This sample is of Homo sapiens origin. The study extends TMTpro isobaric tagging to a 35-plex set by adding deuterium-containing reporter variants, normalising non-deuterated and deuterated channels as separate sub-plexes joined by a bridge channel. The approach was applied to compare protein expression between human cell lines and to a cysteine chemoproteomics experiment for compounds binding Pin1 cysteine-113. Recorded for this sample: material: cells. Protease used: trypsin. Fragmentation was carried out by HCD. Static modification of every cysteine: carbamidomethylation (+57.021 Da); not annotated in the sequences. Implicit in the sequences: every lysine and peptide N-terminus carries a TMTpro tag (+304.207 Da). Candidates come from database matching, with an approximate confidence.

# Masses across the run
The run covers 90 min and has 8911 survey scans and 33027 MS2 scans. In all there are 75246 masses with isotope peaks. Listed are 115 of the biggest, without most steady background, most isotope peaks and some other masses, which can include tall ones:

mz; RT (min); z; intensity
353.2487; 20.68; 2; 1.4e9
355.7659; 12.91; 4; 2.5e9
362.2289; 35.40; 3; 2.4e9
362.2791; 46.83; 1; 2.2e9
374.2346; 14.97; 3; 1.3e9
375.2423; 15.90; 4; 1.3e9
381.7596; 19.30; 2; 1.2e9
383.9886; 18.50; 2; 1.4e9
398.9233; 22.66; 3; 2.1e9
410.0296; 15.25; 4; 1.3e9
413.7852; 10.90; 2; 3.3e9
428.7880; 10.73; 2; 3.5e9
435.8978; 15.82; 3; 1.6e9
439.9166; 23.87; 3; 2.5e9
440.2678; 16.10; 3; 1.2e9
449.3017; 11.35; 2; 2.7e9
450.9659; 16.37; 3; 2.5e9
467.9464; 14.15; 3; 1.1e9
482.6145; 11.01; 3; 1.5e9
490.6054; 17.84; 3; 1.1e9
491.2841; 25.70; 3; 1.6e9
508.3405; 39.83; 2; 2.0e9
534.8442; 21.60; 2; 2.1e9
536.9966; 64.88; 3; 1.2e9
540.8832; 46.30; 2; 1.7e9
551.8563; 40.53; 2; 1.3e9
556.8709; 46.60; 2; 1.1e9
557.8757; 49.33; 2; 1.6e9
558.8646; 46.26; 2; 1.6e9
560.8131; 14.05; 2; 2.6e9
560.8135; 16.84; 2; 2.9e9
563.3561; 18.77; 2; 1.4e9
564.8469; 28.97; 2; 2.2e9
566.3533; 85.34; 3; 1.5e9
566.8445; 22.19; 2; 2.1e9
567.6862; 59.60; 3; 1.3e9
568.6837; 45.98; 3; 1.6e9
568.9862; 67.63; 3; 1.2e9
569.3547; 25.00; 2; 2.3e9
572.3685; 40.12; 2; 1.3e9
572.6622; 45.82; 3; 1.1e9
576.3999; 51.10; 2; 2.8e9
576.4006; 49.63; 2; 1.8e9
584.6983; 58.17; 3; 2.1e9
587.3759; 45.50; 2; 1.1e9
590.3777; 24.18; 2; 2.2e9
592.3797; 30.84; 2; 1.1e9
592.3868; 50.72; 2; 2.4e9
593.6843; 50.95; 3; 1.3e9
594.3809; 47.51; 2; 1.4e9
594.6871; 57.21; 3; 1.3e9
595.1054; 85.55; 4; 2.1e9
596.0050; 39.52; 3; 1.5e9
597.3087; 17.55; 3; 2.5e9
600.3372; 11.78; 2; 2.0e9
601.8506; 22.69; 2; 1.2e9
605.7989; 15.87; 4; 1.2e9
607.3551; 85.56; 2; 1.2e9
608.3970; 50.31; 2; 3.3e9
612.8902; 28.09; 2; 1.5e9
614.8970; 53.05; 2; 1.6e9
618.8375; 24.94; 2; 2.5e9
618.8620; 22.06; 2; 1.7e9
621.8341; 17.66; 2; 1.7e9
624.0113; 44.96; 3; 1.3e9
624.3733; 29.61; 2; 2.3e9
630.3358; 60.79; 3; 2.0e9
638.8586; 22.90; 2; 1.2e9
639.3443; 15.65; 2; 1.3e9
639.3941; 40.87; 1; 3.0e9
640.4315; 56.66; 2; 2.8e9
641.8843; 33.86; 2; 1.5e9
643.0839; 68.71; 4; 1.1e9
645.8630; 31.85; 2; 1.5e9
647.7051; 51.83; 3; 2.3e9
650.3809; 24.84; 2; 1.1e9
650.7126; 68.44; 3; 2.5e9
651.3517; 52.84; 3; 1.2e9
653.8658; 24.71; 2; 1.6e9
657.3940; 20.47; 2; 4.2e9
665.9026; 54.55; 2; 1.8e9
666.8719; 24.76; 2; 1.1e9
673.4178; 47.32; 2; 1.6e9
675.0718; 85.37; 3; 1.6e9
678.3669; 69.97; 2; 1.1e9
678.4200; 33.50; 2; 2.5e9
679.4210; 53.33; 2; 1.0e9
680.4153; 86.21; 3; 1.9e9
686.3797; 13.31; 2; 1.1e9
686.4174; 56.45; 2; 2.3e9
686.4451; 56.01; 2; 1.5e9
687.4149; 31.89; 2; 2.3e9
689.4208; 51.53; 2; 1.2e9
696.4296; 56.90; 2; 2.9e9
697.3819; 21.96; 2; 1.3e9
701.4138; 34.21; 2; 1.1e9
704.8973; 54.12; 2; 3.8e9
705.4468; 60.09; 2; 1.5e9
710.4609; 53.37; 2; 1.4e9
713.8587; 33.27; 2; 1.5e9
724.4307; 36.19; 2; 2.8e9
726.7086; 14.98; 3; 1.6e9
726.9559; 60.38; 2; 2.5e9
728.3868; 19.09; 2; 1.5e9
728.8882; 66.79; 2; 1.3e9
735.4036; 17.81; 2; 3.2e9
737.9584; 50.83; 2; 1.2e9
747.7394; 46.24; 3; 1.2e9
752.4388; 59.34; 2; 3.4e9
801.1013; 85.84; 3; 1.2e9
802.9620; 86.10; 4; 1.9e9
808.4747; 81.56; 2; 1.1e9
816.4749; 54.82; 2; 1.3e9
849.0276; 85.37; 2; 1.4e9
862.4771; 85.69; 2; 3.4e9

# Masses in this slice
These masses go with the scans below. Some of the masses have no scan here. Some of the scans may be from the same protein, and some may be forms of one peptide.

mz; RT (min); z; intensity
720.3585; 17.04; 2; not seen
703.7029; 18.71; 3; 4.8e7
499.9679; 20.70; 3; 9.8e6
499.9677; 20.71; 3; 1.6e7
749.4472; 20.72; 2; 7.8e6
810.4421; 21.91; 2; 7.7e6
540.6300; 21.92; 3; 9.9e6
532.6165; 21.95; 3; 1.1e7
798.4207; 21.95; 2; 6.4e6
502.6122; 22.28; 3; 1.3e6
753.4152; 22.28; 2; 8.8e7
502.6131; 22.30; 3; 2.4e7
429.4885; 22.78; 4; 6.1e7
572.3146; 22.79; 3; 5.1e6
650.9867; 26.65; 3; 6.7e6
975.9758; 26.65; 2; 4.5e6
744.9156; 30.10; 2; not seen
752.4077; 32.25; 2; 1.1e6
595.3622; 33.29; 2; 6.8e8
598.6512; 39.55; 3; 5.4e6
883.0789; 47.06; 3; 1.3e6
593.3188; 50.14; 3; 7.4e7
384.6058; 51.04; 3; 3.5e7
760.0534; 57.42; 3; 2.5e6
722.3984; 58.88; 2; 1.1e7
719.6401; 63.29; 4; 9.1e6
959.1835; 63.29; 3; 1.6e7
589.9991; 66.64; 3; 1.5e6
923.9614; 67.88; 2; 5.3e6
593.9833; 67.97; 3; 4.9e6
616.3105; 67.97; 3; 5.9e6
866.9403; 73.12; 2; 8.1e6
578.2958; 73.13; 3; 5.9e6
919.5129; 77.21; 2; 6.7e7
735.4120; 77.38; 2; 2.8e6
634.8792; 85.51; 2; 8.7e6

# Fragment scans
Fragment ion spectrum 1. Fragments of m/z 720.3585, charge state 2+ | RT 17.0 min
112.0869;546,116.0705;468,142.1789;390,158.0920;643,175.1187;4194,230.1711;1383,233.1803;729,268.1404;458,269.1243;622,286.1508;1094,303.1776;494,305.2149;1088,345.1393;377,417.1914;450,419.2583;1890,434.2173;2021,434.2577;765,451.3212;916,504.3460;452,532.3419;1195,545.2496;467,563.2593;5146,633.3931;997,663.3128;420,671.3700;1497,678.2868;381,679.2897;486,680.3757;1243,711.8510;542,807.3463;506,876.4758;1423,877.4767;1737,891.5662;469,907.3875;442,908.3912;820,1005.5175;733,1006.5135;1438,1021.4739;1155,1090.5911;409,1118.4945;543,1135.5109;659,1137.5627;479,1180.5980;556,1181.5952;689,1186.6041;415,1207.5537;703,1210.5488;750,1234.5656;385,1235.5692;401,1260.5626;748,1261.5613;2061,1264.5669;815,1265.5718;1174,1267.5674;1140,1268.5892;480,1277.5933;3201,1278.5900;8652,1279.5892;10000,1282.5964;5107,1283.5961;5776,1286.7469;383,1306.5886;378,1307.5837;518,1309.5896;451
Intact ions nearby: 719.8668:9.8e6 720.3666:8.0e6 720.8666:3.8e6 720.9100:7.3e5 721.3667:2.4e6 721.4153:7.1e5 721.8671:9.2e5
Top candidate: NLTQ[Deamidated]DEMQR (0.80); or NLTQDEMQR selected as M+1 (0.20)
Either deamidation, or the instrument picked a heavier isotope.
Ion assignments (top candidate): 175.1187 [y1], 303.1776 [y2], 434.2173 [y3], 563.2593 [y4], 678.2868 [y5], 908.3912 [y7], 1021.4739 [y8], 419.2583 [b1], 532.3419 [b2], 633.3931 [b3], 1006.5135 [b6], 1137.5627 [b7], 158.0920 [y1-NH3], 286.1508 [y2-NH3], 417.1914 [y3-NH3], 545.2496 [y4-H2O], 504.3460 [a2], 711.8510 [p-NH3 2+], 112.0869 [immonium R-NH3], 305.2149 [whole tag]

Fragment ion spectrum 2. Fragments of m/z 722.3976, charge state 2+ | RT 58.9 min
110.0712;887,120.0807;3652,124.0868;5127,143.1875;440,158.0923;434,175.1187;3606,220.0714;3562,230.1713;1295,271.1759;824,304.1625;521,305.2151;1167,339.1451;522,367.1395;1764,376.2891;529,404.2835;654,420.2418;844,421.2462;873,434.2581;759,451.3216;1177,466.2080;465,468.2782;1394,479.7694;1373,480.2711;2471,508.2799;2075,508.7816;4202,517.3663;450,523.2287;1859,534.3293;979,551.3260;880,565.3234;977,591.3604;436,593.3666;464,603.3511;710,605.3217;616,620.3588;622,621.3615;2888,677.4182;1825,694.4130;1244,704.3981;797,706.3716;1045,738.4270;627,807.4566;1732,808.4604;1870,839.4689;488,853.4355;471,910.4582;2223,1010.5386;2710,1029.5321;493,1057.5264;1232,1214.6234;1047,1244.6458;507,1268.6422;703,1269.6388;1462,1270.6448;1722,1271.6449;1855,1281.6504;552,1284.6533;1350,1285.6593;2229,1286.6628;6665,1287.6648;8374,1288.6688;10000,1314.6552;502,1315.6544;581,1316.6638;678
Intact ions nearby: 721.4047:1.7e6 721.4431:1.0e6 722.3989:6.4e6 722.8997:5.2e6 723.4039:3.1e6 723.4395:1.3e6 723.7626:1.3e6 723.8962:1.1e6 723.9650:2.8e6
Top candidate: EGNTFGFVIR (0.99)
Ion assignments: 175.1187 [y1], 591.3604 [y5], 738.4270 [y6], 839.4689 [y7], 420.2418 [y7 2+], 1010.5386 [y9], 434.2581 [b1], 605.3217 [b3], 706.3716 [b4], 853.4355 [b5], 910.4582 [b6], 1057.5264 [b7], 158.0923 [y1-NH3], 271.1759 [y2-NH3], 1029.5321 [a7], 120.0807 [immonium F], 305.2151 [whole tag]

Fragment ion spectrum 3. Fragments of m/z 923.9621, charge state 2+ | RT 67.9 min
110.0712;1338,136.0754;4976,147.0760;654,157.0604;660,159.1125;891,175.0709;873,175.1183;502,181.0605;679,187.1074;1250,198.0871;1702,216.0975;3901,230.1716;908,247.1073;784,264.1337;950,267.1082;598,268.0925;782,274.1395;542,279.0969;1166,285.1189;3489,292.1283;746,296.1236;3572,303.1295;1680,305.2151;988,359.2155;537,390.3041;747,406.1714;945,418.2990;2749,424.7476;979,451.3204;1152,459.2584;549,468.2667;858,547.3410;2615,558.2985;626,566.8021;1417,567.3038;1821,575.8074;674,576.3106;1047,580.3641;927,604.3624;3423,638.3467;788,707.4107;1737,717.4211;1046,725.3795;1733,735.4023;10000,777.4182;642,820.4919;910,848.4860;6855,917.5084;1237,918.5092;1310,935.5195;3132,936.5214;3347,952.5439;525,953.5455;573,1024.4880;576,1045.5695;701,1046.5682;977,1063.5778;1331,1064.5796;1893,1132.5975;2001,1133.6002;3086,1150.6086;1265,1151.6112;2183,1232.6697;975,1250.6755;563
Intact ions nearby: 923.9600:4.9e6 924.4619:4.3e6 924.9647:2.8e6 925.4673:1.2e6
Top candidate: LEGMLSQSVSSQYN (0.99)
Ion assignments: 296.1236 [y2], 418.2990 [b1], 547.3410 [b2], 604.3624 [b3], 735.4023 [b4], 848.4860 [b5], 935.5195 [b6], 1063.5778 [b7], 1150.6086 [b8], 279.0969 [y2-NH3], 406.1714 [y3-H2O], 917.5084 [b6-H2O], 1045.5695 [b7-H2O], 1132.5975 [b8-H2O], 390.3041 [a1], 707.4107 [a4], 820.4919 [a5], 147.0760 [int(SS-CO)], 157.0604 [int(SS-H2O)], 159.1125 [int(SV-CO)], 175.0709 [int(SS)], 187.1074 [int(SV)], 198.0871 [int(SQ-H2O)], 216.0975 [int(SQ)], 264.1337 [int(QY-CO)], 274.1395 [int(SVS)], 285.1189 [int(SQS-H2O)], 292.1283 [int(QY)], 303.1295 [int(SQS)], 136.0754 [immonium Y], 305.2151 [whole tag], 918.5092 [b6-H2O isotope], 936.5214 [b6 isotope]

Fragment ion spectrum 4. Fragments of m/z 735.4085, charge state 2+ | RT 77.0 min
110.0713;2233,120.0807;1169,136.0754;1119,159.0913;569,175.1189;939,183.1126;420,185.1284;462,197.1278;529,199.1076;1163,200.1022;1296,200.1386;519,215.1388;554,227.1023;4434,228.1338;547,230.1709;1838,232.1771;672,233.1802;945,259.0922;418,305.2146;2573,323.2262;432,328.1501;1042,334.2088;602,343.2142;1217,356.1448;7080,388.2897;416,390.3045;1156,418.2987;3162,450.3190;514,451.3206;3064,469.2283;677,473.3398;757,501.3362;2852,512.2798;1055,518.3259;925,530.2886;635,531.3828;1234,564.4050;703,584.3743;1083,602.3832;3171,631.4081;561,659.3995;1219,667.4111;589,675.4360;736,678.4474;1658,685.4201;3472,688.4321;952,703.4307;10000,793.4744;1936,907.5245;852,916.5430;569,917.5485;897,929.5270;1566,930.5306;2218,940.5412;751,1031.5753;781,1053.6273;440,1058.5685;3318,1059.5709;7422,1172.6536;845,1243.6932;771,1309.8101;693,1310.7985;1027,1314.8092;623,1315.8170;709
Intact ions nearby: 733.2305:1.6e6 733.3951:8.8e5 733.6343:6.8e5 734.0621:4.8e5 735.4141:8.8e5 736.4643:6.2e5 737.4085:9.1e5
Top candidate: none found

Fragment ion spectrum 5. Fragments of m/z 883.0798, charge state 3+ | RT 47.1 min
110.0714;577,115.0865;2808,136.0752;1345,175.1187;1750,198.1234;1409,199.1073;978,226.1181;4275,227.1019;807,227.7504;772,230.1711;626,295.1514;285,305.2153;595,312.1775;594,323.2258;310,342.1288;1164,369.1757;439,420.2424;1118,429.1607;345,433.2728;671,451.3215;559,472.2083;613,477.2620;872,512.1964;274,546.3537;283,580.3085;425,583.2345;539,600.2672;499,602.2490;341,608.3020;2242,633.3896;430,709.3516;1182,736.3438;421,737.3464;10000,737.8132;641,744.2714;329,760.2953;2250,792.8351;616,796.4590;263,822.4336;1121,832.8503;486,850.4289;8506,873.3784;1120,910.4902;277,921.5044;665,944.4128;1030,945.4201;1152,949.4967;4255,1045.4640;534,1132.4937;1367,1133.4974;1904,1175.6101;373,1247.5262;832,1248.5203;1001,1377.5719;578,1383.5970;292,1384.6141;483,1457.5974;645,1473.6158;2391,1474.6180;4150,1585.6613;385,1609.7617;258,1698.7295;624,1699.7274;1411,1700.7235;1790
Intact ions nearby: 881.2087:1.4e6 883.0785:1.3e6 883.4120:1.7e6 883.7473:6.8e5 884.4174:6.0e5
Top candidate: DGMELVPQPEDSTAICQCHR (0.99)
Ion assignments: 175.1187 [y1], 312.1775 [y2], 472.2083 [y3], 600.2672 [y4], 760.2953 [y5], 873.3784 [y6], 944.4128 [y7], 1045.4640 [y8], 1132.4937 [y9], 1247.5262 [y10], 1473.6158 [y12], 1698.7295 [y14], 420.2424 [b1], 477.2620 [b2], 608.3020 [b3], 737.3464 [b4], 850.4289 [b5], 949.4967 [b6], 295.1514 [y2-NH3], 583.2345 [y4-NH3], 792.8351 [y13-NH3 2+], 580.3085 [a3], 709.3516 [a4], 822.4336 [a5], 921.5044 [a6], 198.1234 [int(PQ-CO)], 199.1073 [int(PE-CO)], 226.1181 [int(PQ)], 227.1019 [int(PE)], 342.1288 [int(PED)], 429.1607 [int(PEDS)], 110.0714 [immonium H], 305.2153 [whole tag], 945.4201 [y7 isotope], 1133.4974 [y9 isotope], 1248.5203 [y10 isotope], 1474.6180 [y12 isotope]

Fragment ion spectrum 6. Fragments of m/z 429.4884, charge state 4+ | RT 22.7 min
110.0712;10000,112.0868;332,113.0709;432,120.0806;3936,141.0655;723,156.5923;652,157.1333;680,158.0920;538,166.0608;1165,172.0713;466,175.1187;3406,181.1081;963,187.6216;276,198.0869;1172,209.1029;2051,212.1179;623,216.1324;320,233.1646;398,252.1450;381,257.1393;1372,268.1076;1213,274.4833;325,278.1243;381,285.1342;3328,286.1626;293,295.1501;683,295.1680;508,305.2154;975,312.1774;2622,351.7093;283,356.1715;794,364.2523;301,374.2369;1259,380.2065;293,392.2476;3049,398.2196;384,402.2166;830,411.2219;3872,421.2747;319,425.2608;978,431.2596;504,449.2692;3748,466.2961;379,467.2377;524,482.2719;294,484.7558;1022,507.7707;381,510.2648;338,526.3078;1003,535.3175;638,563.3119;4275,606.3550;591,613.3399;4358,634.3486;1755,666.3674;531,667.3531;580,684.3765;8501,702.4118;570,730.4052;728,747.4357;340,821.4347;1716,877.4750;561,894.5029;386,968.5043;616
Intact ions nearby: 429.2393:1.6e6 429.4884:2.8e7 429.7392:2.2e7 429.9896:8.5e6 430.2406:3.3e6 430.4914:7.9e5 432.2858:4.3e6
Top candidate: SGNALFHASTLHR (0.99)
Ion assignments: 175.1187 [y1], 312.1774 [y2], 156.5923 [y2 2+], 425.2608 [y3], 526.3078 [y4], 613.3399 [y5], 684.3765 [y6], 821.4347 [y7], 411.2219 [y7 2+], 274.4833 [y7 3+], 968.5043 [y8], 484.7558 [y8 2+], 392.2476 [b1], 449.2692 [b2], 563.3119 [b3], 634.3486 [b4], 747.4357 [b5], 894.5029 [b6], 158.0920 [y1-NH3], 295.1501 [y2-NH3], 666.3674 [y6-H2O], 667.3531 [y6-NH3], 402.2166 [y7-H2O 2+], 431.2596 [b2-H2O], 730.4052 [b5-NH3], 877.4750 [b6-NH3], 507.7707 [b7-NH3 2+], 364.2523 [a1], 421.2747 [a2], 535.3175 [a3], 606.3550 [a4], 172.0713 [int(GN)], 181.1081 [int(HA-CO)], 209.1029 [int(HA)], 257.1393 [int(FH-CO)], 285.1342 [int(FH)], 356.1715 [int(FHA)], 398.2196 [int(LFH)], 110.0712 [immonium H], 112.0868 [immonium R-NH3], 120.0806 [immonium F], 305.2154 [whole tag]

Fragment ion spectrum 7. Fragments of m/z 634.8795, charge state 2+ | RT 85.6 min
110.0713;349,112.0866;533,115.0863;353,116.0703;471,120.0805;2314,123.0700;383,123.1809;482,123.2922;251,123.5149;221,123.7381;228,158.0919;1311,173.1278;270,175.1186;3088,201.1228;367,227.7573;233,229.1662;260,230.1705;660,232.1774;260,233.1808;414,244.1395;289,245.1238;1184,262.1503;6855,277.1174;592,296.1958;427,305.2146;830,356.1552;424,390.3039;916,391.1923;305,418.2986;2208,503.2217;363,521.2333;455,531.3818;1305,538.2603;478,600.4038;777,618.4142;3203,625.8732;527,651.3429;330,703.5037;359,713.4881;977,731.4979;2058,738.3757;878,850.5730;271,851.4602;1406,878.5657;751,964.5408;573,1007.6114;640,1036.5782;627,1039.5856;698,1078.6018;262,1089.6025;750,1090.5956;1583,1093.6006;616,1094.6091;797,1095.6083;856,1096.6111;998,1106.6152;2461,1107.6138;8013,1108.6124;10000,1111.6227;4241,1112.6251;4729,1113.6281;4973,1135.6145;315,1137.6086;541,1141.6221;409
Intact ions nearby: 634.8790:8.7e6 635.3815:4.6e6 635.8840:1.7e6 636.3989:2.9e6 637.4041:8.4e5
Top candidate: LLSIFESR (0.99)
Ion assignments: 175.1186 [y1], 262.1503 [y2], 391.1923 [y3], 538.2603 [y4], 651.3429 [y5], 738.3757 [y6], 851.4602 [y7], 418.2986 [b1], 531.3818 [b2], 618.4142 [b3], 731.4979 [b4], 878.5657 [b5], 1007.6114 [b6], 158.0919 [y1-NH3], 244.1395 [y2-H2O], 245.1238 [y2-NH3], 521.2333 [y4-NH3], 600.4038 [b3-H2O], 713.4881 [b4-H2O], 390.3039 [a1], 703.5037 [a4], 850.5730 [a5], 625.8732 [p-H2O 2+], 112.0866 [immonium R-NH3], 120.0805 [immonium F], 305.2146 [whole tag]

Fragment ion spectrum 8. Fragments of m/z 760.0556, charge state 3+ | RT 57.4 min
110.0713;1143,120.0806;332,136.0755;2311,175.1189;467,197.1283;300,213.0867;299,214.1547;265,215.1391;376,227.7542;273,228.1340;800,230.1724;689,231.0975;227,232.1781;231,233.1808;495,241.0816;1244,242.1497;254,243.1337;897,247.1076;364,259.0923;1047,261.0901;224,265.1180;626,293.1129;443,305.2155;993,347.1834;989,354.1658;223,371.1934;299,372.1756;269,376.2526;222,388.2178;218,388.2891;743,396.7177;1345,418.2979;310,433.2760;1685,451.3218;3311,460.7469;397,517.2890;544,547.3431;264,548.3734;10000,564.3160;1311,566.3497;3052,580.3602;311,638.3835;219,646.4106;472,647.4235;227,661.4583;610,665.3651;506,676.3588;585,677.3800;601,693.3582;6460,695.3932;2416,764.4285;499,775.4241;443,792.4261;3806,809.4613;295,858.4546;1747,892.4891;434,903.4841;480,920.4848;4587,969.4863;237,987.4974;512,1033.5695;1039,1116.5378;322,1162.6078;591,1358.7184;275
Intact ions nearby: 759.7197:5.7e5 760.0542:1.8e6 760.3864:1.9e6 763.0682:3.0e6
Top candidate: QMEVQLEEEYEDK (0.99)
Ion assignments: 451.3218 [y1], 566.3497 [y2], 695.3932 [y3], 858.4546 [y4], 987.4974 [y5], 1116.5378 [y6], 433.2760 [b1], 564.3160 [b2], 693.3582 [b3], 792.4261 [b4], 920.4848 [b5], 1033.5695 [b6], 1162.6078 [b7], 677.3800 [y3-H2O], 969.4863 [y5-H2O], 665.3651 [a3], 764.4285 [a4], 892.4891 [a5], 214.1547 [int(QL-CO)], 215.1391 [int(LE-CO)], 228.1340 [int(VQ)], 231.0975 [int(EE-CO)], 241.0816 [int(EE-H2O)], 242.1497 [int(QL)], 243.1337 [int(LE)], 259.0923 [int(EE)], 261.0901 [int(ME)], 265.1180 [int(EY-CO)], 293.1129 [int(EY)], 354.1658 [int(LEE-H2O)], 371.1934 [int(QLE)], 372.1756 [int(LEE)], 136.0755 [immonium Y], 305.2155 [whole tag]

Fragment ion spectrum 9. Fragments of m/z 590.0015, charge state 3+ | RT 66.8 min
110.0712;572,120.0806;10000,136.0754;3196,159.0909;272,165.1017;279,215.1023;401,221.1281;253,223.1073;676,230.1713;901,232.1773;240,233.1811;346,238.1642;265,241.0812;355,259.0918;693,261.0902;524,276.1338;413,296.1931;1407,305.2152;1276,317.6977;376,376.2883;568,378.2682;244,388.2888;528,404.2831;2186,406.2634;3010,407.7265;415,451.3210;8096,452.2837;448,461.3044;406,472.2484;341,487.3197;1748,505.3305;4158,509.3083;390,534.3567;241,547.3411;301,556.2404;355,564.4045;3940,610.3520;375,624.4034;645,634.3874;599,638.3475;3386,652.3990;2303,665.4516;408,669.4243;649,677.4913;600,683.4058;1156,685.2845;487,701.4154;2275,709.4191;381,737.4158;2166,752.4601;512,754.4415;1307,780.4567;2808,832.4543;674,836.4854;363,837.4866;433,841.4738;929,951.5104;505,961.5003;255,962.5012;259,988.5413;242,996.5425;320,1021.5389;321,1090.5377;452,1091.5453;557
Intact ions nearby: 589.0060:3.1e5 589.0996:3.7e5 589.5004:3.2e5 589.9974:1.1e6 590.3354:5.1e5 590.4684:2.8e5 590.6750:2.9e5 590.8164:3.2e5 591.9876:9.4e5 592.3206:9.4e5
Top candidate: VTFQFSYGT[Dehydrated]K (0.90)
Ion assignments: 451.3210 [y1], 534.3567 [y2], 296.1931 [y3 2+], 754.4415 [y4], 841.4738 [y5], 988.5413 [y6], 404.2831 [b1], 505.3305 [b2], 652.3990 [b3], 780.4567 [b4], 737.4158 [y4-NH3], 487.3197 [b2-H2O], 634.3874 [b3-H2O], 996.5425 [b6-H2O], 376.2883 [a1], 624.4034 [a3], 752.4601 [a4], 276.1338 [int(FQ)], 120.0806 [immonium F], 136.0754 [immonium Y], 305.2152 [whole tag]

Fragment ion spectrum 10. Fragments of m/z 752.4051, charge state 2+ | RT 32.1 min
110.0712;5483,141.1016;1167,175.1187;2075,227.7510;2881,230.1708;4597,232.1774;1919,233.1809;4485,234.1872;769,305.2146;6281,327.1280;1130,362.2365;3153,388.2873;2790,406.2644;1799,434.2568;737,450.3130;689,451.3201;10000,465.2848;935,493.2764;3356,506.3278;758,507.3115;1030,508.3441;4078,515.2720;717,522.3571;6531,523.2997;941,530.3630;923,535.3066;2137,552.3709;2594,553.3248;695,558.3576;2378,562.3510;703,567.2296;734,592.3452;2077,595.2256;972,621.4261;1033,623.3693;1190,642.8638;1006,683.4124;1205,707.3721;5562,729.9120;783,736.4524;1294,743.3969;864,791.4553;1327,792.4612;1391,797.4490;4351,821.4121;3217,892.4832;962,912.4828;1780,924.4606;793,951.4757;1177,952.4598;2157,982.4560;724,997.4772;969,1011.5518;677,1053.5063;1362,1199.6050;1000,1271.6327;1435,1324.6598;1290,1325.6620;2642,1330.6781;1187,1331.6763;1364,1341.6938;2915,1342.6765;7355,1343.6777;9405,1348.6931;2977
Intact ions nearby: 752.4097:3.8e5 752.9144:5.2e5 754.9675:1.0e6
Top candidate: GMVDNMTK (0.90)
Ion assignments: 451.3201 [y1], 552.3709 [y2], 683.4124 [y3], 797.4490 [y4], 912.4828 [y5], 1011.5518 [y6], 362.2365 [b1], 493.2764 [b2], 592.3452 [b3], 707.3721 [b4], 821.4121 [b5], 952.4598 [b6], 1053.5063 [b7], 465.2848 [a2], 924.4606 [a6], 743.3969 [p-H2O 2+], 305.2146 [whole tag]

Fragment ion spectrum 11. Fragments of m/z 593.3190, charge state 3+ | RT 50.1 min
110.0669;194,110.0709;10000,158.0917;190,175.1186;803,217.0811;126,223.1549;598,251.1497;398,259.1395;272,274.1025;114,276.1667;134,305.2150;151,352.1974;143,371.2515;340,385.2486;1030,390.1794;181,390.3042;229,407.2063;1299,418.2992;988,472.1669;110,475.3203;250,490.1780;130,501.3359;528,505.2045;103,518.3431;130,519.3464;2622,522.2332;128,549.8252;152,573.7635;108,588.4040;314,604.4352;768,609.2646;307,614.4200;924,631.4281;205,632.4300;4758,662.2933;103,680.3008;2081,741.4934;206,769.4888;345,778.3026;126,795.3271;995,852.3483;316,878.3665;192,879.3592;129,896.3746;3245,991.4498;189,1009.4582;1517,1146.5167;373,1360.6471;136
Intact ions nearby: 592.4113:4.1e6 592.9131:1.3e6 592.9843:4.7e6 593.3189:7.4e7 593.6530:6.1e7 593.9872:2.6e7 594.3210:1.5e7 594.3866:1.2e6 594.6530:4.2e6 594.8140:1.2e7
Top candidate: ITLHITDASDMTR (0.99)
Ion assignments: 175.1186 [y1], 276.1667 [y2], 407.2063 [y3], 522.2332 [y4], 609.2646 [y5], 680.3008 [y6], 795.3271 [y7], 896.3746 [y8], 1009.4582 [y9], 1146.5167 [y10], 573.7635 [y10 2+], 1360.6471 [y12], 418.2992 [b1], 519.3464 [b2], 632.4300 [b3], 769.4888 [b4], 385.2486 [b4 2+], 549.8252 [b7 2+], 158.0917 [y1-NH3], 259.1395 [y2-NH3], 390.1794 [y3-NH3], 505.2045 [y4-NH3], 662.2933 [y6-H2O], 778.3026 [y7-NH3], 878.3665 [y8-H2O], 879.3592 [y8-NH3], 991.4498 [y9-H2O], 501.3359 [b2-H2O], 614.4200 [b3-H2O], 390.3042 [a1], 604.4352 [a3], 741.4934 [a4], 217.0811 [int(TD)], 223.1549 [int(LH-CO)], 251.1497 [int(LH)], 274.1025 [int(DAS)], 352.1974 [int(TLH)], 110.0709 [immonium H], 305.2150 [whole tag]

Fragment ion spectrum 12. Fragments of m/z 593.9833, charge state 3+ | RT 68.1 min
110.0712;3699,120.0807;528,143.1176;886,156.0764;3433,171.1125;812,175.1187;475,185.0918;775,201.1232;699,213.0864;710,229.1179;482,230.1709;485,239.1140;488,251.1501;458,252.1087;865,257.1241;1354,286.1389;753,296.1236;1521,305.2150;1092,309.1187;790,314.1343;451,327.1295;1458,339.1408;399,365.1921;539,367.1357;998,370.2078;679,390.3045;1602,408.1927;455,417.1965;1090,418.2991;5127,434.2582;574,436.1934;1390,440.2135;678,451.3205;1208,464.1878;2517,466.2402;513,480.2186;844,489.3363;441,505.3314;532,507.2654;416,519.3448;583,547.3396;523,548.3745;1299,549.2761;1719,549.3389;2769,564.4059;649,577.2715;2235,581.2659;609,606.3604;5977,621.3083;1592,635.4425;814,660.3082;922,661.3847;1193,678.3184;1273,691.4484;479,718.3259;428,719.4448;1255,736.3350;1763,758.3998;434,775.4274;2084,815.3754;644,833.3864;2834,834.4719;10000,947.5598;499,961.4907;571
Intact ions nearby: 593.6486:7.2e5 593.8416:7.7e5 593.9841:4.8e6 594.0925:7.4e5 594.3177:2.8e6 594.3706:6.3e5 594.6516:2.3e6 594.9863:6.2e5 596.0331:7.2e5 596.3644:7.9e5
Top candidate: IMGLDLPDGGHLTH (0.99)
Ion assignments: 156.0764 [y1], 257.1241 [y2], 370.2078 [y3], 507.2654 [y4], 621.3083 [y6], 736.3350 [y7], 833.3864 [y8], 417.1965 [y8 2+], 418.2991 [b1], 549.3389 [b2], 606.3604 [b3], 719.4448 [b4], 834.4719 [b5], 947.5598 [b6], 239.1140 [y2-H2O], 718.3259 [y7-H2O], 815.3754 [y8-H2O], 408.1927 [y8-H2O 2+], 390.3045 [a1], 691.4484 [a4], 143.1176 [int(GL-CO)], 171.1125 [int(GL)], 185.0918 [int(PD-CO)], 201.1232 [int(LD-CO)], 213.0864 [int(PD)], 229.1179 [int(LD)], 251.1501 [int(HL)], 252.1087 [int(GGH)], 286.1389 [int(GLD)], 327.1295 [int(PDGG)], 365.1921 [int(GGHL)], 367.1357 [int(DGGH)], 464.1878 [int(PDGGH)], 577.2715 [int(PDGGHL)], 110.0712 [immonium H], 305.2150 [whole tag]

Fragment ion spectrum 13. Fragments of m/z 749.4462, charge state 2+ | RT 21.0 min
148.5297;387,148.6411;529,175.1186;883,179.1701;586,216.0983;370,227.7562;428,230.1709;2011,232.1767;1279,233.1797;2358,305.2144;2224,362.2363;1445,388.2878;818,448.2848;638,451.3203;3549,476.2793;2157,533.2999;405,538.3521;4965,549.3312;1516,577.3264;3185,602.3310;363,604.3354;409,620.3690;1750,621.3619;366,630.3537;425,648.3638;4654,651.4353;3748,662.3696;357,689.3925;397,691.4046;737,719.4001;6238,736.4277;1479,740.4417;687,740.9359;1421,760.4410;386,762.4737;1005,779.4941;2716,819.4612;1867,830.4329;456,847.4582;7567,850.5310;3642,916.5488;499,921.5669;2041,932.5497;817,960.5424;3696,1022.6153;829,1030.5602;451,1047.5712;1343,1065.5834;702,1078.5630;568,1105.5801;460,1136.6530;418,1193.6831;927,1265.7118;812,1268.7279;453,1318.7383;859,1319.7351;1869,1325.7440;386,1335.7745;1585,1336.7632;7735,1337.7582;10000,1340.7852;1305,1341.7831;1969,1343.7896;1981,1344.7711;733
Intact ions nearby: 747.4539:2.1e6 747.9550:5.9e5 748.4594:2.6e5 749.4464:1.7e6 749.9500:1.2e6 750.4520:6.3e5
Top candidate: GNTAAQLSK (0.99)
Ion assignments: 451.3203 [y1], 538.3521 [y2], 651.4353 [y3], 779.4941 [y4], 850.5310 [y5], 921.5669 [y6], 1022.6153 [y7], 1136.6530 [y8], 362.2363 [b1], 476.2793 [b2], 577.3264 [b3], 648.3638 [b4], 719.4001 [b5], 847.4582 [b6], 960.5424 [b7], 1047.5712 [b8], 762.4737 [y4-NH3], 630.3537 [b4-H2O], 830.4329 [b6-NH3], 448.2848 [a2], 549.3312 [a3], 620.3690 [a4], 691.4046 [a5], 819.4612 [a6], 932.5497 [a7], 740.4417 [p-H2O 2+], 740.9359 [p-NH3 2+], 216.0983 [int(NT)], 305.2144 [whole tag]

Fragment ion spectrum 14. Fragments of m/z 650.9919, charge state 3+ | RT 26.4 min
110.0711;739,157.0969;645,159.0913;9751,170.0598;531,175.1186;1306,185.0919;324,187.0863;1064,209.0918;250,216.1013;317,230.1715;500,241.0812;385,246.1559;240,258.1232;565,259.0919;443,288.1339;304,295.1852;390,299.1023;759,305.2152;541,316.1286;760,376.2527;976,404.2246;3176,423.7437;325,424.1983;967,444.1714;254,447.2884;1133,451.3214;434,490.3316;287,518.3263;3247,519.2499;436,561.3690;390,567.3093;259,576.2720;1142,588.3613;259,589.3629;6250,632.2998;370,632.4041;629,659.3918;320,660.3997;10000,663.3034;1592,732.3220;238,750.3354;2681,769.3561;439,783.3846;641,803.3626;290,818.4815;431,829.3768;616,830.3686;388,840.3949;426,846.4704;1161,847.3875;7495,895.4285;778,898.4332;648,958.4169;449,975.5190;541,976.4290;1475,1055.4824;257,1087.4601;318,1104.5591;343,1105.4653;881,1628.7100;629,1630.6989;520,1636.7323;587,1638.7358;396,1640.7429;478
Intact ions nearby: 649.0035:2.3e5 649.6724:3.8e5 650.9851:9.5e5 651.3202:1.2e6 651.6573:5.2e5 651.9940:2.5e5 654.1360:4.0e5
Top candidate: AAAAAWEEPSSGNGTAR selected as M+1 (0.90)
Ion assignments: 175.1186 [y1], 246.1559 [y2], 404.2246 [y4], 376.2527 [b1], 447.2884 [b2], 518.3263 [b3], 589.3629 [b4], 660.3997 [b5], 975.5190 [b7], 1104.5591 [b8], 732.3220 [y8-NH3], 829.3768 [y9-NH3], 958.4169 [y10-NH3], 1087.4601 [y11-NH3], 490.3316 [a3], 561.3690 [a4], 632.4041 [a5], 157.0969 [int(PS-CO)], 185.0919 [int(PS)], 241.0812 [int(EE-H2O)], 258.1232 [int(AW)], 259.0919 [int(EE)], 288.1339 [int(WE-CO)], 316.1286 [int(WE)], 159.0913 [immonium W], 305.2152 [whole tag]

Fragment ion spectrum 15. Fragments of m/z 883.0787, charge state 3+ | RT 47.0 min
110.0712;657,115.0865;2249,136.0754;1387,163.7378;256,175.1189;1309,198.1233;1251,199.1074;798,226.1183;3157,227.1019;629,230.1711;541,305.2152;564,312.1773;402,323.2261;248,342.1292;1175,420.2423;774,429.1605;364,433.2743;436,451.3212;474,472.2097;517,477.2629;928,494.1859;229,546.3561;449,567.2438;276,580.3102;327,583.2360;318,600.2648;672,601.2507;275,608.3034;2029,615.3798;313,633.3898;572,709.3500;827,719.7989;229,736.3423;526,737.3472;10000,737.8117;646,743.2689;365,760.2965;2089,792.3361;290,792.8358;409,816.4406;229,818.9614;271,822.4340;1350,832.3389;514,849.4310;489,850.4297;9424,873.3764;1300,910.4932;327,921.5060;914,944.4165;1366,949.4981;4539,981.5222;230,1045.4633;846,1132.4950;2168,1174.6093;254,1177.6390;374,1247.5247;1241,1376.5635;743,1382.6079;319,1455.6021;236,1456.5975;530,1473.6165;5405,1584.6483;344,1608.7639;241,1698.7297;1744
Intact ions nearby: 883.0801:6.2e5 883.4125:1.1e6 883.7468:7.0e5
Same precursor as scan 5 and at about the same time. Shared peaks include that scan's y5, y6, y7, y8, y9, y10, y12 and y14.
Top candidate: DGMELVPQPEDSTAICQCHR (0.99)
Ion assignments: 175.1189 [y1], 312.1773 [y2], 472.2097 [y3], 600.2648 [y4], 760.2965 [y5], 873.3764 [y6], 944.4165 [y7], 1045.4633 [y8], 1132.4950 [y9], 1247.5247 [y10], 1376.5635 [y11], 1473.6165 [y12], 1698.7297 [y14], 420.2423 [b1], 477.2629 [b2], 608.3034 [b3], 737.3472 [b4], 850.4297 [b5], 949.4981 [b6], 1174.6093 [b8], 583.2360 [y4-NH3], 743.2689 [y5-NH3], 1455.6021 [y12-H2O], 1456.5975 [y12-NH3], 1584.6483 [y13-NH3], 792.3361 [y13-H2O 2+], 792.8358 [y13-NH3 2+], 580.3102 [a3], 709.3500 [a4], 822.4340 [a5], 921.5060 [a6], 198.1233 [int(PQ-CO)], 199.1074 [int(PE-CO)], 226.1183 [int(PQ)], 227.1019 [int(PE)], 342.1292 [int(PED)], 429.1605 [int(PEDS)], 567.2438 [int(PQPED)], 110.0712 [immonium H], 305.2152 [whole tag]

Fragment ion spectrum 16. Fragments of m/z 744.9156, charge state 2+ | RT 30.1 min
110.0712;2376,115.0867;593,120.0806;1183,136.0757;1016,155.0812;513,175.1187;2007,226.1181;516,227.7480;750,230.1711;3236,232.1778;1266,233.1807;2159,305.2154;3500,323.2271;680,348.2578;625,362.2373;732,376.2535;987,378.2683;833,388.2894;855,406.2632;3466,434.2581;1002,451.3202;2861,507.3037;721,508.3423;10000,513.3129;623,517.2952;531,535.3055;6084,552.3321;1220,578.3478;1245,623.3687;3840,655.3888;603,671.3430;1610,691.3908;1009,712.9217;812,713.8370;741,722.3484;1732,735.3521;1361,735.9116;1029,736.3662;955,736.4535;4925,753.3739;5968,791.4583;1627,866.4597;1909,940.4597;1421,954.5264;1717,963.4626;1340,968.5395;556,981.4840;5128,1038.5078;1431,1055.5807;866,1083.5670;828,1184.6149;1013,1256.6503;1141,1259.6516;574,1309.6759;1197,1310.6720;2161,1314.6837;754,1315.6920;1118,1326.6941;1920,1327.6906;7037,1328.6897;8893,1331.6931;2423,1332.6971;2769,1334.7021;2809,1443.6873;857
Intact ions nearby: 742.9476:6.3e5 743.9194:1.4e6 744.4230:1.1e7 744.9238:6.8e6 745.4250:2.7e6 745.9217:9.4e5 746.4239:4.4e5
Top candidate: ETAVEAAPALGR (0.70)
Ion assignments: 175.1187 [y1], 513.3129 [y5], 655.3888 [y7], 954.5264 [y10], 1055.5807 [y11], 434.2581 [b1], 535.3055 [b2], 866.4597 [y9-NH3], 517.2952 [b2-H2O], 406.2632 [a1], 507.3037 [a2], 578.3478 [a3], 735.9116 [p-H2O 2+], 305.2154 [whole tag]

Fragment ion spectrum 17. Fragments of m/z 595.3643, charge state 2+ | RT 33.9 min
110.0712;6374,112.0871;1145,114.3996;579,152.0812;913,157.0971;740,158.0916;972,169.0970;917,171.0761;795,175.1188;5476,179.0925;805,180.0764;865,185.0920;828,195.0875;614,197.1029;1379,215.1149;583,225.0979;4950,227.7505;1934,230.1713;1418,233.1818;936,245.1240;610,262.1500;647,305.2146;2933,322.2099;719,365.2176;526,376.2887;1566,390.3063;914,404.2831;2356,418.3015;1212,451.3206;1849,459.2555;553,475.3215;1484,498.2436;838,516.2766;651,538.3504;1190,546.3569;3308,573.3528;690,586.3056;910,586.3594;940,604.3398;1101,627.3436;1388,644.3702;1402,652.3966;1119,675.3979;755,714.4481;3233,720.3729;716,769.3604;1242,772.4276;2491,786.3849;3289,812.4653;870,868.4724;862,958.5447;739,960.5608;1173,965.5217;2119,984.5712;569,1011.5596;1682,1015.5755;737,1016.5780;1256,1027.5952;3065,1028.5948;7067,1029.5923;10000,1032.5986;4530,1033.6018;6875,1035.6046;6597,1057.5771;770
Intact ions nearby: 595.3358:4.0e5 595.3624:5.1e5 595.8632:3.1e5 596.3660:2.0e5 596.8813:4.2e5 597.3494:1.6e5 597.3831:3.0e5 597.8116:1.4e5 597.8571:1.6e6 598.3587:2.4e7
Top candidate: LGAPALTSR (0.98)
Ion assignments: 175.1188 [y1], 262.1500 [y2], 644.3702 [y6], 772.4276 [y8], 418.3015 [b1], 475.3215 [b2], 546.3569 [b3], 714.4481 [b5], 158.0916 [y1-NH3], 245.1240 [y2-NH3], 459.2555 [y4-NH3], 627.3436 [y6-NH3], 390.3063 [a1], 586.3594 [p-H2O 2+], 112.0871 [immonium R-NH3], 305.2146 [whole tag]

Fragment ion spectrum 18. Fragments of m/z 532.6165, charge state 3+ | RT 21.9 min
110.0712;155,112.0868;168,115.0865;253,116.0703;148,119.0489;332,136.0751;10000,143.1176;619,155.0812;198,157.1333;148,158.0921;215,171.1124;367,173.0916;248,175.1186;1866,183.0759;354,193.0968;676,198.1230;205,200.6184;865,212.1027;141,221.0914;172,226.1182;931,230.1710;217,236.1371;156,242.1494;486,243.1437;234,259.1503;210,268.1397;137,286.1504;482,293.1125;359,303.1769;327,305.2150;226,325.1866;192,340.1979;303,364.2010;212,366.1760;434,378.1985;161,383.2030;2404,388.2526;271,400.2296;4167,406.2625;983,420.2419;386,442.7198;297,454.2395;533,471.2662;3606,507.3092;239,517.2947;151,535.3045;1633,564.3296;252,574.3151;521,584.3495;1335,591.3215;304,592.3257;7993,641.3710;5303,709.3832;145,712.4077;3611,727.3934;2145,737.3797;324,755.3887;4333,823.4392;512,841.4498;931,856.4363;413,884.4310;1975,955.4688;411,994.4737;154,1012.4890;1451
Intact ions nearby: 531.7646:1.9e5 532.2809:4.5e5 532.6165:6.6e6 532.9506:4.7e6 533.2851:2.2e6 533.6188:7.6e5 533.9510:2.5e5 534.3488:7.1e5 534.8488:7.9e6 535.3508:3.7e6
Top candidate: TEGYEAGLAPQR (0.99)
Ion assignments: 175.1186 [y1], 303.1769 [y2], 400.2296 [y3], 200.6184 [y3 2+], 471.2662 [y4], 236.1371 [y4 2+], 584.3495 [y5], 641.3710 [y6], 712.4077 [y7], 841.4498 [y8], 406.2625 [b1], 535.3045 [b2], 592.3257 [b3], 755.3887 [b4], 884.4310 [b5], 955.4688 [b6], 1012.4890 [b7], 158.0921 [y1-NH3], 286.1504 [y2-NH3], 383.2030 [y3-NH3], 454.2395 [y4-NH3], 823.4392 [y8-H2O], 517.2947 [b2-H2O], 574.3151 [b3-H2O], 737.3797 [b4-H2O], 994.4737 [b7-H2O], 507.3092 [a2], 564.3296 [a3], 727.3934 [a4], 856.4363 [a5], 143.1176 [int(GL-CO)], 171.1124 [int(GL)], 193.0968 [int(GY-CO)], 198.1230 [int(PQ-CO)], 221.0914 [int(GY)], 226.1182 [int(PQ)], 242.1494 [int(AGL)], 293.1125 [int(YE)], 112.0868 [immonium R-NH3], 136.0751 [immonium Y], 305.2150 [whole tag]

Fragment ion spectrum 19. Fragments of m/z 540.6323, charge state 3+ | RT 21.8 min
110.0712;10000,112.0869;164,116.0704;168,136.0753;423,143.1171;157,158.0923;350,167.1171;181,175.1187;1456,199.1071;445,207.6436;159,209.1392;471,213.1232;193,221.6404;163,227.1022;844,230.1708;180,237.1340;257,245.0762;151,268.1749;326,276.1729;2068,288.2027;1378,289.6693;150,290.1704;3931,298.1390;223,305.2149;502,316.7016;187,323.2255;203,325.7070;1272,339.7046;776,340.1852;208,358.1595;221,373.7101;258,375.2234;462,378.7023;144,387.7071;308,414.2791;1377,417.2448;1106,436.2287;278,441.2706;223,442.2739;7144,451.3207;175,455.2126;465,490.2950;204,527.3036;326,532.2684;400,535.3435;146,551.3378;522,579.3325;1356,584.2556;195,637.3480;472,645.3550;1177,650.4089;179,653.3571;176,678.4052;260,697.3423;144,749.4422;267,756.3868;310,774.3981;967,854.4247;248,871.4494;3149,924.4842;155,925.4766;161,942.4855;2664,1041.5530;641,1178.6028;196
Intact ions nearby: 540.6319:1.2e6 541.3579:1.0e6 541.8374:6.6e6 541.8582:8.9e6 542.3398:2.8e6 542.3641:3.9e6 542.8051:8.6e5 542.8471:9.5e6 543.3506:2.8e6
Top candidate: HHVAPELDELR (0.99)
Ion assignments: 175.1187 [y1], 288.2027 [y2], 417.2448 [y3], 532.2684 [y4], 645.3550 [y5], 774.3981 [y6], 387.7071 [y6 2+], 871.4494 [y7], 436.2287 [y7 2+], 942.4855 [y8], 1041.5530 [y9], 1178.6028 [y10], 442.2739 [b1], 221.6404 [b1 2+], 579.3325 [b2], 290.1704 [b2 2+], 678.4052 [b3], 339.7046 [b3 2+], 749.4422 [b4], 375.2234 [b4 2+], 158.0923 [y1-NH3], 756.3868 [y6-H2O], 378.7023 [y6-H2O 2+], 854.4247 [y7-NH3], 924.4842 [y8-H2O], 925.4766 [y8-NH3], 414.2791 [a1], 551.3378 [a2], 650.4089 [a3], 199.1071 [int(PE-CO)], 209.1392 [int(HV-CO)], 227.1022 [int(PE)], 237.1340 [int(HV)], 245.0762 [int(DE)], 298.1390 [int(APE)], 340.1852 [int(PEL)], 358.1595 [int(ELD)], 455.2126 [int(PELD)], 584.2556 [int(PELDE)], 697.3423 [int(PELDEL)], 110.0712 [immonium H], 112.0869 [immonium R-NH3], 305.2149 [whole tag]

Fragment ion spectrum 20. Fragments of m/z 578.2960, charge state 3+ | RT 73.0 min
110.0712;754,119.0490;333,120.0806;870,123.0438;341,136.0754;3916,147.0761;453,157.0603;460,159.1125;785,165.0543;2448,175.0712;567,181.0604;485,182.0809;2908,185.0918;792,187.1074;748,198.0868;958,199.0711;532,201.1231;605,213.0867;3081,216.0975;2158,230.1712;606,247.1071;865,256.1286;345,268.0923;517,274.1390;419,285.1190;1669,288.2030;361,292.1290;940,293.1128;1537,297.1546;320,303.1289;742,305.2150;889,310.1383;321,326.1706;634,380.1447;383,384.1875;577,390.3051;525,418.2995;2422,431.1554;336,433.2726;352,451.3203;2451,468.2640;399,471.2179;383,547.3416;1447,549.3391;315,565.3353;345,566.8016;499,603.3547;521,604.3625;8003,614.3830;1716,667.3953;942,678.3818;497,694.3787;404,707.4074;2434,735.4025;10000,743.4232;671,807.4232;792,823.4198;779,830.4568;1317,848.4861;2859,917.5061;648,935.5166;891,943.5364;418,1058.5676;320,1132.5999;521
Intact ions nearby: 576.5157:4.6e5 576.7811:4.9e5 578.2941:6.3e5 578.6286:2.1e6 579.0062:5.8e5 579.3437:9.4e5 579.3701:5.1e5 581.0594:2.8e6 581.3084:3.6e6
Compared with scan 3, the neutral mass is about 114.04 Da lighter. The peaks in common include scan 3's b1, b2, b3, b4, b5 and b6. Shifted by that mass: scan 3's y2 to 182.0809 (y1 here).
Top candidate: LEGMLSQSVSSQY (0.99)
Ion assignments: 182.0809 [y1], 310.1383 [y2], 418.2995 [b1], 547.3416 [b2], 604.3625 [b3], 735.4025 [b4], 848.4861 [b5], 935.5166 [b6], 292.1290 [y2-H2O], 293.1128 [y2-NH3], 380.1447 [y3-NH3], 917.5061 [b6-H2O], 1132.5999 [b8-H2O], 390.3051 [a1], 707.4074 [a4], 147.0761 [int(SS-CO)], 157.0603 [int(SS-H2O)], 159.1125 [int(SV-CO)], 175.0712 [int(SS)], 187.1074 [int(SV)], 198.0868 [int(SQ-H2O)], 201.1231 [int(LS)], 216.0975 [int(SQ)], 256.1286 [int(SVS-H2O)], 274.1390 [int(SVS)], 285.1190 [int(SQS-H2O)], 303.1289 [int(SQS)], 136.0754 [immonium Y], 305.2150 [whole tag]

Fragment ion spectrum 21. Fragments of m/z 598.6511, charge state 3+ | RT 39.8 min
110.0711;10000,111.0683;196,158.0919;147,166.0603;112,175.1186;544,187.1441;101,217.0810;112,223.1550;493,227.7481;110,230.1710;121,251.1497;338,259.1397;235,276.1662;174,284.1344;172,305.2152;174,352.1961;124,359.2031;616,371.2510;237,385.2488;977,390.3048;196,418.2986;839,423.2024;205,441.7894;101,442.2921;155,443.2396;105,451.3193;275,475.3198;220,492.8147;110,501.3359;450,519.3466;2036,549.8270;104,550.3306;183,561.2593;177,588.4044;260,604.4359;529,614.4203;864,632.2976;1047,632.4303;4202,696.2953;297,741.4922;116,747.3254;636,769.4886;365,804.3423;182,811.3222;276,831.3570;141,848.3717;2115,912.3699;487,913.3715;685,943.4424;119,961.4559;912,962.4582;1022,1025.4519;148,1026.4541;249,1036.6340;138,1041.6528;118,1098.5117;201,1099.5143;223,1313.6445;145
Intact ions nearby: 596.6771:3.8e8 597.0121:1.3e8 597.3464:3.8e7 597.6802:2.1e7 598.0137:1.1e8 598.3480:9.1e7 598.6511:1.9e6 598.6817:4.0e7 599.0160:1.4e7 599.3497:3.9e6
Relative to scan 11, the neutral mass is about 16.00 Da heavier. Shared peaks include scan 11's b1, b2, b3, b4, b4 2+, b7 2+, y1 and y2. Moved by the same mass: scan 11's y3 to 423.2024, y6 to 696.2953, y7 to 811.3222, y8 to 912.3699, y9 to 1025.4519.
Top candidate: ITLHITDASDM[Oxidation]TR (0.99)
Ion assignments: 175.1186 [y1], 276.1662 [y2], 423.2024 [y3], 696.2953 [y6], 811.3222 [y7], 912.3699 [y8], 1025.4519 [y9], 418.2986 [b1], 519.3466 [b2], 632.4303 [b3], 769.4886 [b4], 385.2488 [b4 2+], 441.7894 [b5 2+], 549.8270 [b7 2+], 158.0919 [y1-NH3], 259.1397 [y2-NH3], 359.2031 [y3-CH4SO], 561.2593 [y5-CH4SO], 632.2976 [y6-CH4SO], 747.3254 [y7-CH4SO], 848.3717 [y8-CH4SO], 961.4559 [y9-CH4SO], 1098.5117 [y10-CH4SO], 501.3359 [b2-H2O], 614.4203 [b3-H2O], 390.3048 [a1], 604.4359 [a3], 741.4922 [a4], 217.0810 [int(TD)], 223.1550 [int(LH-CO)], 251.1497 [int(LH)], 352.1961 [int(TLH)], 110.0711 [immonium H], 305.2152 [whole tag], 962.4582 [y9-CH4SO isotope], 1099.5143 [y10-CH4SO isotope]

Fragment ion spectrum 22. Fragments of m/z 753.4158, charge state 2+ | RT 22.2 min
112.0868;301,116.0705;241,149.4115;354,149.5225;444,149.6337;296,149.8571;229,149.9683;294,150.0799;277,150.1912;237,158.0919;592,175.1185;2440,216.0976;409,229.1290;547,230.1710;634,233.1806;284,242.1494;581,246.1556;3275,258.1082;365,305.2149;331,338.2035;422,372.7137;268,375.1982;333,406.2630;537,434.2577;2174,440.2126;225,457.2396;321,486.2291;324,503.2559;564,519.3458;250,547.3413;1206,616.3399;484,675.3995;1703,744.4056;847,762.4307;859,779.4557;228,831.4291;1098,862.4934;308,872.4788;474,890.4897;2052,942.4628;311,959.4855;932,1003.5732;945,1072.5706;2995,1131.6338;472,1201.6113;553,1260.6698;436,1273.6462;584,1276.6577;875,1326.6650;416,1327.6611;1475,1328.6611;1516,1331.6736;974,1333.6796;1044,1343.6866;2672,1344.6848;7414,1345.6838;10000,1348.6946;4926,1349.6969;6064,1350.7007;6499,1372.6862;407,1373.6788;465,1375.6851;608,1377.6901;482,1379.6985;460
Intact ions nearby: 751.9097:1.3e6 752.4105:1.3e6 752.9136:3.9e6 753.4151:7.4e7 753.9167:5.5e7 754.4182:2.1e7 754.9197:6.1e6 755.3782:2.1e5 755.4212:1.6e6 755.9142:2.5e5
Top candidate: ELQSQIQEAR (0.99)
Ion assignments: 175.1185 [y1], 246.1556 [y2], 375.1982 [y3], 503.2559 [y4], 616.3399 [y5], 744.4056 [y6], 831.4291 [y7], 959.4855 [y8], 1072.5706 [y9], 434.2577 [b1], 547.3413 [b2], 675.3995 [b3], 762.4307 [b4], 890.4897 [b5], 1003.5732 [b6], 1131.6338 [b7], 1260.6698 [b8], 158.0919 [y1-NH3], 229.1290 [y2-NH3], 486.2291 [y4-NH3], 942.4628 [y8-NH3], 872.4788 [b5-H2O], 406.2630 [a1], 519.3458 [a2], 862.4934 [a5], 457.2396 [int(LQSQ)], 112.0868 [immonium R-NH3], 305.2149 [whole tag]

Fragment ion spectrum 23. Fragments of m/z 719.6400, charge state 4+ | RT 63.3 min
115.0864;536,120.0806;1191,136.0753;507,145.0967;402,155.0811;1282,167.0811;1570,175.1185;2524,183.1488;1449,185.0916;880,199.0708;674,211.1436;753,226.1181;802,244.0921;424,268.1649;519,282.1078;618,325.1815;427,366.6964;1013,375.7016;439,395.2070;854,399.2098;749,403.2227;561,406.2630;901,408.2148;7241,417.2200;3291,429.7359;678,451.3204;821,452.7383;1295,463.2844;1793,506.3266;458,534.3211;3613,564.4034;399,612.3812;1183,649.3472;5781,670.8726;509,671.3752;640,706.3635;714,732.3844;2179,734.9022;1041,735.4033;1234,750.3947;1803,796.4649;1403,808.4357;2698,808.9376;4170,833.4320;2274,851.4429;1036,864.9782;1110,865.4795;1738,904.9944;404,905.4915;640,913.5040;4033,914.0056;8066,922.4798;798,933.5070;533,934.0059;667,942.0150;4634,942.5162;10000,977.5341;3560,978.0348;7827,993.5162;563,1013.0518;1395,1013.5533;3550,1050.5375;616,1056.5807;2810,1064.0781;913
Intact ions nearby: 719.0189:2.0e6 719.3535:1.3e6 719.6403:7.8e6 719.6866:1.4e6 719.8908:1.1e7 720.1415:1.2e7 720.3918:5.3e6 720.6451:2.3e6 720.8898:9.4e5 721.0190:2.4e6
Top candidate: TGADTTAAGPLFQQRPYPSPGAVLR (0.99)
Ion assignments: 175.1185 [y1], 612.3812 [y6], 796.4649 [y8], 1056.5807 [y10], 670.8726 [y12 2+], 734.9022 [y13 2+], 808.4357 [y14 2+], 864.9782 [y15 2+], 913.5040 [y16 2+], 942.0150 [y17 2+], 977.5341 [y18 2+], 1013.0518 [y19 2+], 406.2630 [b1], 463.2844 [b2], 534.3211 [b3], 649.3472 [b4], 750.3947 [b5], 851.4429 [b6], 922.4798 [b7], 993.5162 [b8], 1050.5375 [b9], 904.9944 [y16-NH3 2+], 933.5070 [y17-NH3 2+], 732.3844 [b5-H2O], 833.4320 [b6-H2O], 506.3266 [a3], 155.0811 [int(GP)], 167.0811 [int(PS-H2O)], 183.1488 [int(PL-CO)], 185.0916 [int(PS)], 211.1436 [int(PL)], 226.1181 [int(AGP)], 244.0921 [int(GAD)], 268.1649 [int(GPL)], 417.2200 [int(RPY)], 120.0806 [immonium F], 136.0753 [immonium Y], 671.3752 [y12 2+ isotope], 735.4033 [y13 2+ isotope], 808.9376 [y14 2+ isotope], 865.4795 [y15 2+ isotope], 905.4915 [y16-NH3 2+ isotope], 914.0056 [y16 2+ isotope], 934.0059 [y17-NH3 2+ isotope], 942.5162 [y17 2+ isotope], 978.0348 [y18 2+ isotope]

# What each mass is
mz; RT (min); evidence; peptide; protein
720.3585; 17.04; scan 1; NLTQ[Deamidated]DEMQR (uncertain); EIF3A
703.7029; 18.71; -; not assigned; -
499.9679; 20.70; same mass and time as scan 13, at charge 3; GNTAAQLSK; SERPINB1
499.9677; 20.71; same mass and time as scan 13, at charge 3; GNTAAQLSK; SERPINB1
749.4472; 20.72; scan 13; GNTAAQLSK; SERPINB1
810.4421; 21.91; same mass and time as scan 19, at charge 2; HHVAPELDELR; RILPL1
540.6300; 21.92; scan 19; HHVAPELDELR; RILPL1
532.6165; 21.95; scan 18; TEGYEAGLAPQR; ZPR1
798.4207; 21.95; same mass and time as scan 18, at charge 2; TEGYEAGLAPQR; ZPR1
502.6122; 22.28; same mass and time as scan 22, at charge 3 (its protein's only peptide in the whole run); ELQSQIQEAR; DPM3 (rests on one peptide)
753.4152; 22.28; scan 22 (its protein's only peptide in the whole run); ELQSQIQEAR; DPM3 (rests on one peptide)
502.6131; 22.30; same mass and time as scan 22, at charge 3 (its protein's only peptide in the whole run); ELQSQIQEAR; DPM3 (rests on one peptide)
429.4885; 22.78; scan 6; SGNALFHASTLHR; EIF3A
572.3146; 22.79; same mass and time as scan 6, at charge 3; SGNALFHASTLHR; EIF3A
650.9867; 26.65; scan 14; AAAAAWEEPSSGNGTAR selected as M+1; RCC2
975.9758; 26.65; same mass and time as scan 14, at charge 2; AAAAAWEEPSSGNGTAR selected as M+1; RCC2
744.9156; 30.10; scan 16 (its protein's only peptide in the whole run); ETAVEAAPALGR (uncertain); SEMA3B, if the peptide is right (rests on one peptide)
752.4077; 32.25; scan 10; GMVDNMTK; SERPINB1
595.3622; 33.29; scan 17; LGAPALTSR; SHMT2
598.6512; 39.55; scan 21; ITLHITDASDM[Oxidation]TR; ZPR1
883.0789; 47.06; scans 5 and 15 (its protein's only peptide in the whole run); DGMELVPQPEDSTAICQCHR; POGLUT3 (rests on one peptide)
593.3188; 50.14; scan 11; ITLHITDASDMTR; ZPR1
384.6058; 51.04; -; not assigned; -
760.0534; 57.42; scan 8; QMEVQLEEEYEDK; MYO18A
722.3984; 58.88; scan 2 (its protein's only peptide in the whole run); EGNTFGFVIR; GRIP1 (rests on one peptide)
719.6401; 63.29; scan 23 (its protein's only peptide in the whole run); TGADTTAAGPLFQQRPYPSPGAVLR; PQBP1 (rests on one peptide)
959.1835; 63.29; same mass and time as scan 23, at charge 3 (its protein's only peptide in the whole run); TGADTTAAGPLFQQRPYPSPGAVLR; PQBP1 (rests on one peptide)
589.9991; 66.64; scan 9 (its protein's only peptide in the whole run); VTFQFSYGT[Dehydrated]K; SAMM50 (rests on one peptide)
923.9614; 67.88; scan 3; LEGMLSQSVSSQYN; CLNS1A
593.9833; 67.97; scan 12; IMGLDLPDGGHLTH; SHMT2 (or a close relative)
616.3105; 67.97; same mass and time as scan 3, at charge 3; LEGMLSQSVSSQYN; CLNS1A
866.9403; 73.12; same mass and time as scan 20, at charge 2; LEGMLSQSVSSQY; CLNS1A
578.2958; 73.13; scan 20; LEGMLSQSVSSQY; CLNS1A
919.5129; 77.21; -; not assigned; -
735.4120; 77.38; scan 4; not assigned; -
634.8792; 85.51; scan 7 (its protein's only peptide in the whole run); LLSIFESR; EDRF1 (rests on one peptide)

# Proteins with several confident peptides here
- Scans 1 and 6: 2 peptides of Eukaryotic translation initiation factor 3 subunit A (EIF3A, Q14152). These scans cover residues 286-298 and 309-317 of its 1382 residues.
- Scans 3 and 20: 2 peptides of Methylosome subunit pICln (CLNS1A, P54105). These scans cover residues 188-201 of its 237 residues.
- Scans 10 and 13: 2 peptides of Leukocyte elastase inhibitor (SERPINB1, P30740). These scans cover residues 48-56 and 151-158 of its 379 residues.
- Scans 11, 18 and 21: 2 peptides of Zinc finger protein ZPR1 (ZPR1, O75312). These scans cover residues 311-323 and 448-459 of its 459 residues.
- Scans 12 and 17: 2 peptides of Serine hydroxymethyltransferase, mitochondrial (SHMT2, P34897). These scans cover residues 161-174 and 426-434 of its 504 residues. 1 of the peptides could also come from a close relative.